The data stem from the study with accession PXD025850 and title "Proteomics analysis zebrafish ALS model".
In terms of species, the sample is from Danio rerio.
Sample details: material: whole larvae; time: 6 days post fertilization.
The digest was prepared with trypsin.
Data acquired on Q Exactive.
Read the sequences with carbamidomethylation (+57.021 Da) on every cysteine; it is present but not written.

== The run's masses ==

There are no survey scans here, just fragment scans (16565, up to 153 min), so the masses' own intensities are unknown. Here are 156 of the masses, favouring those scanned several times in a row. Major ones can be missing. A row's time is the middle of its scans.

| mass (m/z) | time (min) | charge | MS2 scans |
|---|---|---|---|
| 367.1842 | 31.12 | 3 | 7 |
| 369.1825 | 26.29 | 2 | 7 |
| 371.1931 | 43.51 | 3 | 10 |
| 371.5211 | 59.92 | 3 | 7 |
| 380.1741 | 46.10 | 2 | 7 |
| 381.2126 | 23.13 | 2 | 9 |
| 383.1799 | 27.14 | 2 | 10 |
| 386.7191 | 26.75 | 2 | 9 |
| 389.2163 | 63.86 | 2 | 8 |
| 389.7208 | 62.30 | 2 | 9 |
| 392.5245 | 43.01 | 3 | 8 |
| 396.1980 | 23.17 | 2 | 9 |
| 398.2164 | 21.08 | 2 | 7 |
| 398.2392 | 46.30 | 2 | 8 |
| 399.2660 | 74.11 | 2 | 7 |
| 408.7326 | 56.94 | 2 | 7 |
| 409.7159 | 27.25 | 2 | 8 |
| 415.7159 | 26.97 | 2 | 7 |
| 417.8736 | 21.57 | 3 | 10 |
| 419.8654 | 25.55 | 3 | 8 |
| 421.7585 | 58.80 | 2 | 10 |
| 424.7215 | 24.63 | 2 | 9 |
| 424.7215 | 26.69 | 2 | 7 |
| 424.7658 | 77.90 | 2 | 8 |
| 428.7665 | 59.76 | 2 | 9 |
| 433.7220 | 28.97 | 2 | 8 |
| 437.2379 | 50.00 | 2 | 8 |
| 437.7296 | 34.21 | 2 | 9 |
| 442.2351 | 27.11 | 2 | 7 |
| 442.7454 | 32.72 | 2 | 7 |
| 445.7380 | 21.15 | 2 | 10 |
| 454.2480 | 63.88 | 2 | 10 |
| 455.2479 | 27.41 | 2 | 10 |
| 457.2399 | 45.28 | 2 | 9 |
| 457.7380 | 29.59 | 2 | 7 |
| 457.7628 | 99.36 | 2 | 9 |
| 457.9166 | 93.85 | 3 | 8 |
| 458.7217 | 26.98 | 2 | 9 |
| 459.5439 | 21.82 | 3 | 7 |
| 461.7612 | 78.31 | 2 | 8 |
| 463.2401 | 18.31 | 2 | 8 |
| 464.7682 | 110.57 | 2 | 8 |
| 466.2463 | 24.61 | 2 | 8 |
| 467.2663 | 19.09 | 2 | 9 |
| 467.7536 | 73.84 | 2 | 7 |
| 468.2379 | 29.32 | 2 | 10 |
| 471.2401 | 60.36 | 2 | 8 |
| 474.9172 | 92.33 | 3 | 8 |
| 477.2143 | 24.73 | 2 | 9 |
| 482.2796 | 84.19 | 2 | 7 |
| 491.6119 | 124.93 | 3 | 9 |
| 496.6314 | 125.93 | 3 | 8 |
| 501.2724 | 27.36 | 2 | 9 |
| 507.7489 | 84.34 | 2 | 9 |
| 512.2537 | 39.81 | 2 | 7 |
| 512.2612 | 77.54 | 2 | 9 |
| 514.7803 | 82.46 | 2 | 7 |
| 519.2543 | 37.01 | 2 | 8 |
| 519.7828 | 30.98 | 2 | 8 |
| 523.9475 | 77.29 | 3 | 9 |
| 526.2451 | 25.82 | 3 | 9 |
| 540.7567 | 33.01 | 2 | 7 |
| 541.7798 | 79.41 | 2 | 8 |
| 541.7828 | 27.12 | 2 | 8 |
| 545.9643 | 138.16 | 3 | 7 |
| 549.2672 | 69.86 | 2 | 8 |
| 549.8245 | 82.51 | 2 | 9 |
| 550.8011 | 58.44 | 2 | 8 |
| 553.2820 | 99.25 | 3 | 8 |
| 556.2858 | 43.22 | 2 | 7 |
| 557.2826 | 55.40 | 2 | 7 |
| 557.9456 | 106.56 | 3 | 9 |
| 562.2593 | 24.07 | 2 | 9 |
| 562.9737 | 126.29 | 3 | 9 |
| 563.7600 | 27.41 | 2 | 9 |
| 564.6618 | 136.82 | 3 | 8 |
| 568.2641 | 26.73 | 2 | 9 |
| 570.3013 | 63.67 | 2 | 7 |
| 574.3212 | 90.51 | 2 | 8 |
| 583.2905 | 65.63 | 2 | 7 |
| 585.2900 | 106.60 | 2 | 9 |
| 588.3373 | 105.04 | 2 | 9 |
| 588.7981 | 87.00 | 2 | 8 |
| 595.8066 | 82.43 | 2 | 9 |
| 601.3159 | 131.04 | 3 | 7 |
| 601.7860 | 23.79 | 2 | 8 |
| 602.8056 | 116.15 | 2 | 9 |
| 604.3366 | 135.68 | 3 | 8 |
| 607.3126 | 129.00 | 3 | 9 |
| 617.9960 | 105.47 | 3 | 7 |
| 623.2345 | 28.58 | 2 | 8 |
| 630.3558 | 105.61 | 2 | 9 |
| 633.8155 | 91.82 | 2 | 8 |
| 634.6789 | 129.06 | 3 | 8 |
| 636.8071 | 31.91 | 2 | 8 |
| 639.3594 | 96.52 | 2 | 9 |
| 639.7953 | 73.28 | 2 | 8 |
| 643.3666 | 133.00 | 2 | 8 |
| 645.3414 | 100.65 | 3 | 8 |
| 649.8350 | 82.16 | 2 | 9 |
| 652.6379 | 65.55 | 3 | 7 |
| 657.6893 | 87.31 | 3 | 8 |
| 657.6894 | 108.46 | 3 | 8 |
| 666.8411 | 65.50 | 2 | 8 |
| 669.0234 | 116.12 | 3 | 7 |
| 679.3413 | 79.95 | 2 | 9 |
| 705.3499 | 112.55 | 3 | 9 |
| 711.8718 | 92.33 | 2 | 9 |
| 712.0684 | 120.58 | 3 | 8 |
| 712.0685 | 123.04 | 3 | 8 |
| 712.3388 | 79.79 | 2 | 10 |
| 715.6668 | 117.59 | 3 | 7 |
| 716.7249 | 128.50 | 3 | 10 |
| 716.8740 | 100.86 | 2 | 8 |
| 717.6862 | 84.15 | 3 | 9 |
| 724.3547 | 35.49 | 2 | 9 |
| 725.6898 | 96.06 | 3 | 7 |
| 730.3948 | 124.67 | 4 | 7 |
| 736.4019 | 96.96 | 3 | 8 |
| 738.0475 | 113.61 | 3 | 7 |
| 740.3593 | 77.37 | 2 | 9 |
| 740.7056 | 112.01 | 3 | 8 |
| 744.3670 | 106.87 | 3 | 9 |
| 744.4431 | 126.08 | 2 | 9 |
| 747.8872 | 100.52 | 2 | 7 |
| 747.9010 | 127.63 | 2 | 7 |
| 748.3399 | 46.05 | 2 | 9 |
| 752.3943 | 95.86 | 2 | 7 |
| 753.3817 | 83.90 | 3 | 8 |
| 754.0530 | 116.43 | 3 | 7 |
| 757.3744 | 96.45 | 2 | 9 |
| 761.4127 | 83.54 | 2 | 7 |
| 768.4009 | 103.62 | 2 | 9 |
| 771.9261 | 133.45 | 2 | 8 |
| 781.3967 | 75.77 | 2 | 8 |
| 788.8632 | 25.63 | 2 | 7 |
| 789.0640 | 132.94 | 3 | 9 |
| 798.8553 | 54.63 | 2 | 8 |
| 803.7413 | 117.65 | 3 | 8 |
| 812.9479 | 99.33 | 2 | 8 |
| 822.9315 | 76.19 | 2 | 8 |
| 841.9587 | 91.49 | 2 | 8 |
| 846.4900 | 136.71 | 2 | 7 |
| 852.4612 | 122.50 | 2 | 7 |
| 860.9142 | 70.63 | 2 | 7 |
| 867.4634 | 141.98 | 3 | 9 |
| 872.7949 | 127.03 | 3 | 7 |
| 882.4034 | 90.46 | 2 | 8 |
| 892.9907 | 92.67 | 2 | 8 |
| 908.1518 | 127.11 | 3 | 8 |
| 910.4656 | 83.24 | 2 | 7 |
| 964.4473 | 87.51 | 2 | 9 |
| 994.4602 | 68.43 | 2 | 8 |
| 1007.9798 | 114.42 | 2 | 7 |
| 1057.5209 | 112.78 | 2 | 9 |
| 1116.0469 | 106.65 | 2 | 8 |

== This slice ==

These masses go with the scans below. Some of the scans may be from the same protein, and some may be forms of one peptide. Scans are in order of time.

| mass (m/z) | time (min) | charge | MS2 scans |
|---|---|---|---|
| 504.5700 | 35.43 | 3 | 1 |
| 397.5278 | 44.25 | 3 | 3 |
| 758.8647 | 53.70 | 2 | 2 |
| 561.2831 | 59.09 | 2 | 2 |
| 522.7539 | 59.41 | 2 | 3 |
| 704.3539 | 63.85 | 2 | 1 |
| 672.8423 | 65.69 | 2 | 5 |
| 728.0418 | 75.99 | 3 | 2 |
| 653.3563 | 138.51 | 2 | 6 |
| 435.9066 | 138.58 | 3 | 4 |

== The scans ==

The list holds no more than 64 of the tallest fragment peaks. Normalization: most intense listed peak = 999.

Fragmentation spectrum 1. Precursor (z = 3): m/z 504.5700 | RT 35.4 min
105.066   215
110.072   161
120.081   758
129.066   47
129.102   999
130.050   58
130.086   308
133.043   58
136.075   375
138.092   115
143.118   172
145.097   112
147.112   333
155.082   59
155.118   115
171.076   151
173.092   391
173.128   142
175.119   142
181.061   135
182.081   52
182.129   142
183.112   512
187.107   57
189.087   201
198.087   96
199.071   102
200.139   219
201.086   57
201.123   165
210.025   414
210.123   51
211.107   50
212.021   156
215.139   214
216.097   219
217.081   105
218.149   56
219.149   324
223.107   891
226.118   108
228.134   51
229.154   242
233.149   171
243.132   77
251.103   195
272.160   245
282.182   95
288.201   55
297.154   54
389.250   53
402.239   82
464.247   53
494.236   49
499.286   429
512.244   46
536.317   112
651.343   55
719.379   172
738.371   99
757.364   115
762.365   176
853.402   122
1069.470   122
Top candidate: QVSQSEDSDFNKK
Match confidence: 99%
Protein: Protein leg1a (leg1a, A5PF61)
Annotated peaks: F immonium at 120.081, y1-H2O at 129.102, y1-NH3 at 130.086, y1 at 147.112, a2 at 200.139, b2-H2O at 210.123, b2-NH3 at 211.107, b2 at 228.134, b3-H2O at 297.154, y3 at 389.250, b5-H2O at 512.244, y4 at 536.317, y5 at 651.343, y6 at 738.371, y7 at 853.402, y9 at 1069.470

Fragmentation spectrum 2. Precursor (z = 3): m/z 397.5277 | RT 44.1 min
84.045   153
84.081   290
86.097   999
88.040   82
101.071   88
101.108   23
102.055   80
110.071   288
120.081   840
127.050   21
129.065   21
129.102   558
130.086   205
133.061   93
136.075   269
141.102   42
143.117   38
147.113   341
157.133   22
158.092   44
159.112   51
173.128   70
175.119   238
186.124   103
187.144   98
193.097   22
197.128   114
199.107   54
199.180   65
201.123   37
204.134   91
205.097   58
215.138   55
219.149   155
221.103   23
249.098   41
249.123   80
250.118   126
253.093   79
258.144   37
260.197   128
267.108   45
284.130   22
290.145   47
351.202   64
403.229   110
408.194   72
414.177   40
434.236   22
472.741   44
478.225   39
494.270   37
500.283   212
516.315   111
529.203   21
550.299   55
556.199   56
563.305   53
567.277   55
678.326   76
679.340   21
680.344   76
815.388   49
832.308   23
Top candidate: VFEHDSSELK
Match confidence: 99%
Protein: S-formylglutathione hydrolase (esd, Q567K2)
Annotated peaks: E-H2O immonium at 84.045, K-NH3 immonium at 84.081, L/I immonium at 86.097, D immonium at 88.040, K immonium at 101.108, E immonium at 102.055, H immonium at 110.071, F immonium at 120.081, y1-H2O at 129.102, y1-NH3 at 130.086, y1 at 147.113, a2 at 219.149, internal EH-H2O at 249.098, internal HD at 253.093, y2 at 260.197, internal EH at 267.108, y7^2 at 408.194, internal FEH at 414.177, internal FEHD at 529.203, y5 at 563.305, y6 at 678.326, y7 at 815.388

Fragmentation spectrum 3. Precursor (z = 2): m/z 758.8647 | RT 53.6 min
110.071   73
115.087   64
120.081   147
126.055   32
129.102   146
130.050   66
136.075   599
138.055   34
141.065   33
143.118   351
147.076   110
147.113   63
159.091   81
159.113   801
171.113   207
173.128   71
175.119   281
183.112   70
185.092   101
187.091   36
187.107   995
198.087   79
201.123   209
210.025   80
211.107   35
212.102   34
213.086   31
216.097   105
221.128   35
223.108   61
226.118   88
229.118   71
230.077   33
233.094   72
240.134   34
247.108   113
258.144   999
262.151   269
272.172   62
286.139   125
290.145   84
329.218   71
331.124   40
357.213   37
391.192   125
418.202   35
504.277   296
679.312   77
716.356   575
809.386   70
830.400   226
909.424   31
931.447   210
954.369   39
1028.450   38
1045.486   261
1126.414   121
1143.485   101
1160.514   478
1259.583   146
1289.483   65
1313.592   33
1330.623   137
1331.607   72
Top candidate: SVAVDNTNPDLESR
Match confidence: 99%
Protein: Bifunctional polynucleotide phosphatase/kinase (pnkp, A0A0R4IRS4)
Annotated peaks: internal VA-CO at 143.118, a2 at 159.113, internal VA at 171.113, y1 at 175.119, internal PD-CO at 185.092, b2 at 187.107, internal NT-H2O at 198.087, internal DL-CO at 201.123, internal NP at 212.102, internal PD at 213.086, internal NT at 216.097, internal DL at 229.118, internal DN at 230.077, b3-H2O at 240.134, b3 at 258.144, y2 at 262.151, internal AVD at 286.139, a4 at 329.218, internal DNT at 331.124, b4 at 357.213, y3 at 391.192, y4 at 504.277, y6 at 716.356, y7 at 830.400, y8 at 931.447, y9 at 1045.486, y10-NH3 at 1143.485, y10 at 1160.514, y11 at 1259.583, y12-NH3 at 1313.592, y12 at 1330.623

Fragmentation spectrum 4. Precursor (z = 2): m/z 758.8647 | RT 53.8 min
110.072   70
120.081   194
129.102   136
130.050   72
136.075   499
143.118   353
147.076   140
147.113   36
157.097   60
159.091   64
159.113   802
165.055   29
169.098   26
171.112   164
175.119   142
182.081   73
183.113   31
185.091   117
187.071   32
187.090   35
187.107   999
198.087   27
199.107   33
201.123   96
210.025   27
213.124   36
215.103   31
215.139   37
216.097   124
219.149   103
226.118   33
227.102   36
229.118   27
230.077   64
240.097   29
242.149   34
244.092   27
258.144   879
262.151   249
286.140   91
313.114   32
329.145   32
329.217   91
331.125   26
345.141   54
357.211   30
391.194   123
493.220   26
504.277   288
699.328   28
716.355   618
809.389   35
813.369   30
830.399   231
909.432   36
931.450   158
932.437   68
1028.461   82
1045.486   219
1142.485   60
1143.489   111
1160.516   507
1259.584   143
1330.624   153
Same precursor as scan 3 and at about the same time. The peaks in common include scan 3's y4, y6, y7, y8, y9, y10, y11 and y12.
Top candidate: SVAVDNTNPDLESR
Match confidence: 99%
Protein: Bifunctional polynucleotide phosphatase/kinase (pnkp, A0A0R4IRS4)
Annotated peaks: internal VA-CO at 143.118, a2 at 159.113, b2-H2O at 169.098, internal VA at 171.112, y1 at 175.119, b2 at 187.107, internal NT-H2O at 198.087, internal DL-CO at 201.123, internal VD at 215.103, internal NT at 216.097, internal DL at 229.118, internal DN at 230.077, b3 at 258.144, y2 at 262.151, internal AVD at 286.140, internal DNT-H2O at 313.114, internal VDN at 329.145, a4 at 329.217, internal DNT at 331.125, b4 at 357.211, y3 at 391.194, y4 at 504.277, y6-NH3 at 699.328, y6 at 716.355, y7-NH3 at 813.369, y7 at 830.399, y8 at 931.450, y9-NH3 at 1028.461, y9 at 1045.486, y10-NH3 at 1143.489, y10 at 1160.516, y11 at 1259.584, y12 at 1330.624

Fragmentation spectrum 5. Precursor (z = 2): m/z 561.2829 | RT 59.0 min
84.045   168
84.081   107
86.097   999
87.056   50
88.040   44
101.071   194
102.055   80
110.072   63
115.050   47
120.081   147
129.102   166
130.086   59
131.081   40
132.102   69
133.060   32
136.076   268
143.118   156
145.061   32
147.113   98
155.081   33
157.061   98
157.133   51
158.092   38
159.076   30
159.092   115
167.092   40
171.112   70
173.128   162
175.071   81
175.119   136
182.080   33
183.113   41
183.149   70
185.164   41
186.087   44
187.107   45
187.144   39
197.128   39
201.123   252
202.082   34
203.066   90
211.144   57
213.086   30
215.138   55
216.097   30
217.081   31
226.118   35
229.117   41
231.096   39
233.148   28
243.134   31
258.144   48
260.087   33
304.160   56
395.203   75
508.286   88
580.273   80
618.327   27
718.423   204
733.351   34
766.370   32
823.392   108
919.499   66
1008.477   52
Top candidate: LGQGSVFEER
Match confidence: 99%
Protein: Laminin subunit beta-2 isoform X1 (lamb2, A0A8M2B8V2)
Annotated peaks: E-H2O immonium at 84.045, L/I immonium at 86.097, Q immonium at 101.071, E immonium at 102.055, F immonium at 120.081, a2 at 143.118, y1-NH3 at 158.092, b2 at 171.112, y1 at 175.119, y2 at 304.160, y4 at 580.273, y6 at 766.370, y7 at 823.392, y9 at 1008.477

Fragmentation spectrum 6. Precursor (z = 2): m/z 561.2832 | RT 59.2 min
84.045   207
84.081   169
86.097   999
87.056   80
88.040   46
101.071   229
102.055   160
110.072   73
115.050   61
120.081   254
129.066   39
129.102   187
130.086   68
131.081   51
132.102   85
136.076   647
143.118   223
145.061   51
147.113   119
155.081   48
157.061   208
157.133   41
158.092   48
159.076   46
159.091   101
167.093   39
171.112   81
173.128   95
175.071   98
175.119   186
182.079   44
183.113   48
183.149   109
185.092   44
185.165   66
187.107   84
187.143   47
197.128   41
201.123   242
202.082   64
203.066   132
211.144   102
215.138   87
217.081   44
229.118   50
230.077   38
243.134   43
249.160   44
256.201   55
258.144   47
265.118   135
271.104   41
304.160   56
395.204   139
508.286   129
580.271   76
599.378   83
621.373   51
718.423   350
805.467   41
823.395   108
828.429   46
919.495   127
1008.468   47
The same precursor as scan 5 and at about the same time. Recurring here: that scan's b2, y1, y2, y4, y7 and y9.
Top candidate: LGQGSVFEER
Match confidence: 99%
Protein: Laminin subunit beta-2 isoform X1 (lamb2, A0A8M2B8V2)
Annotated peaks: E-H2O immonium at 84.045, L/I immonium at 86.097, Q immonium at 101.071, E immonium at 102.055, F immonium at 120.081, a2 at 143.118, y1-NH3 at 158.092, b2 at 171.112, y1 at 175.119, y2 at 304.160, y4 at 580.271, y7 at 823.395, y9 at 1008.468

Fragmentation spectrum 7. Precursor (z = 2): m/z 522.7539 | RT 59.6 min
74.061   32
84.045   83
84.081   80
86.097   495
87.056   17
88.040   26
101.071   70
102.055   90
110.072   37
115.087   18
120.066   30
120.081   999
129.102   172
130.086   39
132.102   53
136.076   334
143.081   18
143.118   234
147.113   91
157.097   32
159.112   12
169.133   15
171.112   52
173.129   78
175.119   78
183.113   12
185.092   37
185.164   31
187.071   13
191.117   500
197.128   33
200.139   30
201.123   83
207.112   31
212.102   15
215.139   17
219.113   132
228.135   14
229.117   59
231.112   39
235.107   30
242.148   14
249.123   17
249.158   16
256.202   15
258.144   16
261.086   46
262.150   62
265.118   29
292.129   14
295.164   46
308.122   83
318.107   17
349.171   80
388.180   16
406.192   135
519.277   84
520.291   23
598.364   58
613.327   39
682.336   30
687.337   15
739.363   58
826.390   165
Top candidate: AFSGYLGSDK
Match confidence: 99%
Protein: S-formylglutathione hydrolase (esd, Q567K2)
Annotated peaks: K-NH3 immonium at 84.081, L/I immonium at 86.097, D immonium at 88.040, F immonium at 120.081, y1-H2O at 129.102, y1-NH3 at 130.086, Y immonium at 136.076, internal LG-CO at 143.118, y1 at 147.113, internal LG at 171.112, a2 at 191.117, internal FS-CO at 207.112, b2 at 219.113, internal FS at 235.107, internal LGS at 258.144, internal FSG at 292.129, internal SGY at 308.122, y3 at 349.171, y4-H2O at 388.180, y4 at 406.192, y5 at 519.277, y6 at 682.336, y7 at 739.363, y8 at 826.390

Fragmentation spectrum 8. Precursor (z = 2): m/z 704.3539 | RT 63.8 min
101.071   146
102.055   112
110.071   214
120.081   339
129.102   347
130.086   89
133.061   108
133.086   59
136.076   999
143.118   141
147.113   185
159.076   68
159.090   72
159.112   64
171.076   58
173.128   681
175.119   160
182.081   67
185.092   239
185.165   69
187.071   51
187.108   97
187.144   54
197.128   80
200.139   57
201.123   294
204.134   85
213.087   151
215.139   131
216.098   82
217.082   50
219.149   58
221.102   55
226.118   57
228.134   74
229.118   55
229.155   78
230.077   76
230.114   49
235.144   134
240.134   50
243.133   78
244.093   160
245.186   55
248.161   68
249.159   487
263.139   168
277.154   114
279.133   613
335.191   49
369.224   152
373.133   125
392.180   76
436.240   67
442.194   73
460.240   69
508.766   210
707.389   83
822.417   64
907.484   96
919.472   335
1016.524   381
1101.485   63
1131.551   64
Top candidate: LYDPPDASLTSTK
Match confidence: 99%
Protein: Bifunctional polynucleotide phosphatase/kinase (pnkp, A0A0R4IRS4)
Annotated peaks: y1-H2O at 129.102, y1-NH3 at 130.086, Y immonium at 136.076, y1 at 147.113, y2 at 248.161, a2 at 249.159, b2 at 277.154, y3 at 335.191, b3 at 392.180, y4 at 436.240, y9^2 at 460.240, y10^2 at 508.766, y7 at 707.389, y8 at 822.417, y9 at 919.472, y10 at 1016.524, y11 at 1131.551

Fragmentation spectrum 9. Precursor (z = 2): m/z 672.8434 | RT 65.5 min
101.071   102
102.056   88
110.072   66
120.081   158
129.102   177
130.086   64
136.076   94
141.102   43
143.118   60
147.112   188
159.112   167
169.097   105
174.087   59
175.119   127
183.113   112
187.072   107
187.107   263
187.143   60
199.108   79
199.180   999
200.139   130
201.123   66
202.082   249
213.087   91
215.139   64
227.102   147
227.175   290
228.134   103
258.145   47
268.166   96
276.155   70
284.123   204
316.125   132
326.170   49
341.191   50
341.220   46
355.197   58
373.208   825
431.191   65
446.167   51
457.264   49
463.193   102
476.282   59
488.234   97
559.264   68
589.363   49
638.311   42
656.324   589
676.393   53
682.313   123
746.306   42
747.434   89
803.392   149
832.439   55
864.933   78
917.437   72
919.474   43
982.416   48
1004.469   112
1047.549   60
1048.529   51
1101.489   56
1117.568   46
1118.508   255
Top candidate: LINSNFPADPEK
Match confidence: 99%
Protein: S-formylglutathione hydrolase (esd, Q567K2)
Annotated peaks: E immonium at 102.056, F immonium at 120.081, y1-H2O at 129.102, y1-NH3 at 130.086, internal PA-CO at 141.102, y1 at 147.112, internal PA at 169.097, internal NS-CO at 174.087, internal AD at 187.072, internal PE-CO at 199.108, a2 at 199.180, internal IN-CO at 200.139, internal NS at 202.082, internal DP at 213.087, internal PE at 227.102, b2 at 227.175, internal IN at 228.134, y2-H2O at 258.145, y2 at 276.155, internal PAD at 284.123, internal NSN at 316.125, b3 at 341.220, y3-H2O at 355.197, y3 at 373.208, internal FPAD at 431.191, internal NSNF at 463.193, y4 at 488.234, y6-H2O at 638.311, y6 at 656.324, y7 at 803.392, y8 at 917.437, y9 at 1004.469, y10-NH3 at 1101.489, y10 at 1118.508
Likely interfering peptide: VSVPSRPEDQGDASLTISR (3+), giving y1 at 175.119, b2 at 187.107, y4 at 476.282, y5 at 589.363, y6 at 676.393, y7 at 747.434

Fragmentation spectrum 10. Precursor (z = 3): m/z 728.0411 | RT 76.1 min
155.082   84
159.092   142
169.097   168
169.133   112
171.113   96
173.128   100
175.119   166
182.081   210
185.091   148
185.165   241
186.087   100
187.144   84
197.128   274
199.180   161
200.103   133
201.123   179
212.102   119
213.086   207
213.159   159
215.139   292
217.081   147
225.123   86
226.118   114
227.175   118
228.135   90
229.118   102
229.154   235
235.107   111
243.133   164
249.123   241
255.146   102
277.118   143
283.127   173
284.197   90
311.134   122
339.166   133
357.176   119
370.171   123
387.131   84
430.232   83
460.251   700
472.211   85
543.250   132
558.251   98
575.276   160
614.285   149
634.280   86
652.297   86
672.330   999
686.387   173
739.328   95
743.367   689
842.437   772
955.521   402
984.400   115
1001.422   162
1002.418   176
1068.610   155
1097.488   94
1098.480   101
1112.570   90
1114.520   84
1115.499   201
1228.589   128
Top candidate: AGSQQAASENGIIIVAPDTSPR
Match confidence: 99%
Protein: S-formylglutathione hydrolase (esd, Q567K2)
Annotated peaks: internal AP at 169.097, internal GI at 171.113, y1 at 175.119, internal SP at 185.091, internal IV-CO at 185.165, internal II-CO at 199.180, internal QA at 200.103, internal PD at 213.086, internal IV at 213.159, internal SE at 217.081, internal II at 227.175, y2-NH3 at 255.146, internal GII at 284.197, y4 at 460.251, b5 at 472.211, b6 at 543.250, y5-NH3 at 558.251, y5 at 575.276, b7 at 614.285, y6 at 672.330, y7 at 743.367, y8 at 842.437, y9 at 955.521, b11-NH3 at 984.400, b11 at 1001.422, b11 M+1 at 1002.418, y10 at 1068.610, b12-NH3 at 1097.488, b12 at 1114.520

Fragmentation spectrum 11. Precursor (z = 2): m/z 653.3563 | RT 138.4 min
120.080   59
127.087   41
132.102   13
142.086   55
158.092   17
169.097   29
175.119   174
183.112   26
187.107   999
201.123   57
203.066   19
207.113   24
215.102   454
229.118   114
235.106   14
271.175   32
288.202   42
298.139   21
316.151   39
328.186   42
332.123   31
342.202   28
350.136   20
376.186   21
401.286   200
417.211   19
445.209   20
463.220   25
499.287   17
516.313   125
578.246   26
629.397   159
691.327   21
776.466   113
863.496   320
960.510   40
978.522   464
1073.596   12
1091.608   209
Top candidate: DVIDSFLDLIR
Match confidence: 99%
Protein: Amino acid transporter (slc1a5, D7RVS2)
Annotated peaks: F immonium at 120.080, y1-NH3 at 158.092, y1 at 175.119, a2 at 187.107, internal ID-CO at 201.123, internal DS at 203.066, internal SF-CO at 207.113, b2 at 215.102, internal ID at 229.118, internal SF at 235.106, y2-NH3 at 271.175, y2 at 288.202, internal IDS-H2O at 298.139, internal IDS at 316.151, b3 at 328.186, internal DSF-H2O at 332.123, internal LDL at 342.202, internal DSF at 350.136, internal FLD at 376.186, y3 at 401.286, internal IDSF at 463.220, y4-NH3 at 499.287, y4 at 516.313, y5 at 629.397, y6 at 776.466, y7 at 863.496, y8-H2O at 960.510, y8 at 978.522, y9-H2O at 1073.596, y9 at 1091.608

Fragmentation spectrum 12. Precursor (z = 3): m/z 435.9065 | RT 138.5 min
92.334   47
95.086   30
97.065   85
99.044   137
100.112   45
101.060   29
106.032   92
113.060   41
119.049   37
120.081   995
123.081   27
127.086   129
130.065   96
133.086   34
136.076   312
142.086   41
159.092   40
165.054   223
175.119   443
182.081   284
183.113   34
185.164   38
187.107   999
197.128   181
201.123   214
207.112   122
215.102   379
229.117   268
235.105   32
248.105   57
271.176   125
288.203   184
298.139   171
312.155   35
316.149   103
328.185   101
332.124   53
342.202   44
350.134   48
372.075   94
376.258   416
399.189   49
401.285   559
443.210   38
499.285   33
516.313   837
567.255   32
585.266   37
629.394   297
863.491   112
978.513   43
The same neutral mass as scan 11, in a different charge state and at about the same time. Shared peaks include that scan's b3, y1, y2, y3, y4, y5, y7 and y8.
Top candidate: DVIDSFLDLIR
Match confidence: 99%
Protein: Amino acid transporter (slc1a5, D7RVS2)
Annotated peaks: F immonium at 120.081, y1 at 175.119, a2 at 187.107, internal ID-CO at 201.123, internal SF-CO at 207.112, b2 at 215.102, internal ID at 229.117, internal SF at 235.105, y2-NH3 at 271.176, y2 at 288.203, internal IDS-H2O at 298.139, internal IDS at 316.149, b3 at 328.185, internal DSF-H2O at 332.124, internal LDL at 342.202, internal DSF at 350.134, y3 at 401.285, b4 at 443.210, y4-NH3 at 499.285, y4 at 516.313, y5 at 629.394, y7 at 863.491, y8 at 978.513

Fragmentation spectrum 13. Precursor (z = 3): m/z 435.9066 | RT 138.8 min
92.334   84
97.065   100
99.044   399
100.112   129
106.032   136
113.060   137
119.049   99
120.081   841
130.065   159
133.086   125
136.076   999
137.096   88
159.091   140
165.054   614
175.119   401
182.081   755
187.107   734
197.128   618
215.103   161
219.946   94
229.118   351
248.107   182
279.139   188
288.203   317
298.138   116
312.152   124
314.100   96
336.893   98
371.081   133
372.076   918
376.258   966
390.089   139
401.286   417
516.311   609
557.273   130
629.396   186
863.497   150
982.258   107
The same neutral mass as scan 11, at another charge and at about the same time. Shared peaks include scan 11's b2, y1, y2, y3, y4, y5 and y7.
Top candidate: DVIDSFLDLIR
Match confidence: 99%
Protein: Amino acid transporter (slc1a5, D7RVS2)
Annotated peaks: F immonium at 120.081, y1 at 175.119, a2 at 187.107, b2 at 215.103, y2 at 288.203, y3 at 401.286, y4 at 516.311, y5 at 629.396, y7 at 863.497

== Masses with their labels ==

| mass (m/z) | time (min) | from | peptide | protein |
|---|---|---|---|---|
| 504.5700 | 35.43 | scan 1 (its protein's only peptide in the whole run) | QVSQSEDSDFNKK | leg1a (rests on one peptide) |
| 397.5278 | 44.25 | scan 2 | VFEHDSSELK | esd |
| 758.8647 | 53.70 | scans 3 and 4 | SVAVDNTNPDLESR | pnkp |
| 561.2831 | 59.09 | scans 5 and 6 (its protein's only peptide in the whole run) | LGQGSVFEER | lamb2 (rests on one peptide) |
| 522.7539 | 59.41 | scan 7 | AFSGYLGSDK | esd |
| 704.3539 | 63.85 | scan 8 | LYDPPDASLTSTK | pnkp |
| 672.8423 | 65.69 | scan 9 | LINSNFPADPEK | esd |
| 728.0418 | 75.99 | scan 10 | AGSQQAASENGIIIVAPDTSPR | esd |
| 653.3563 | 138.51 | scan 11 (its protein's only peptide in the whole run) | DVIDSFLDLIR | slc1a5 (rests on one peptide) |
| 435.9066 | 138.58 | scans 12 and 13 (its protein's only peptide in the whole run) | DVIDSFLDLIR | slc1a5 (rests on one peptide) |

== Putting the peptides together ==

- Scans 2, 7, 9 and 10: 4 peptides of S-formylglutathione hydrolase (esd, Q567K2). These scans cover residues 18-27, 65-86, 131-142 and 187-196 of its 282 residues.
- Scans 3, 4 and 8: 2 peptides of Bifunctional polynucleotide phosphatase/kinase (pnkp, A0A0R4IRS4). These scans cover residues 416-428 and 482-495 of its 588 residues.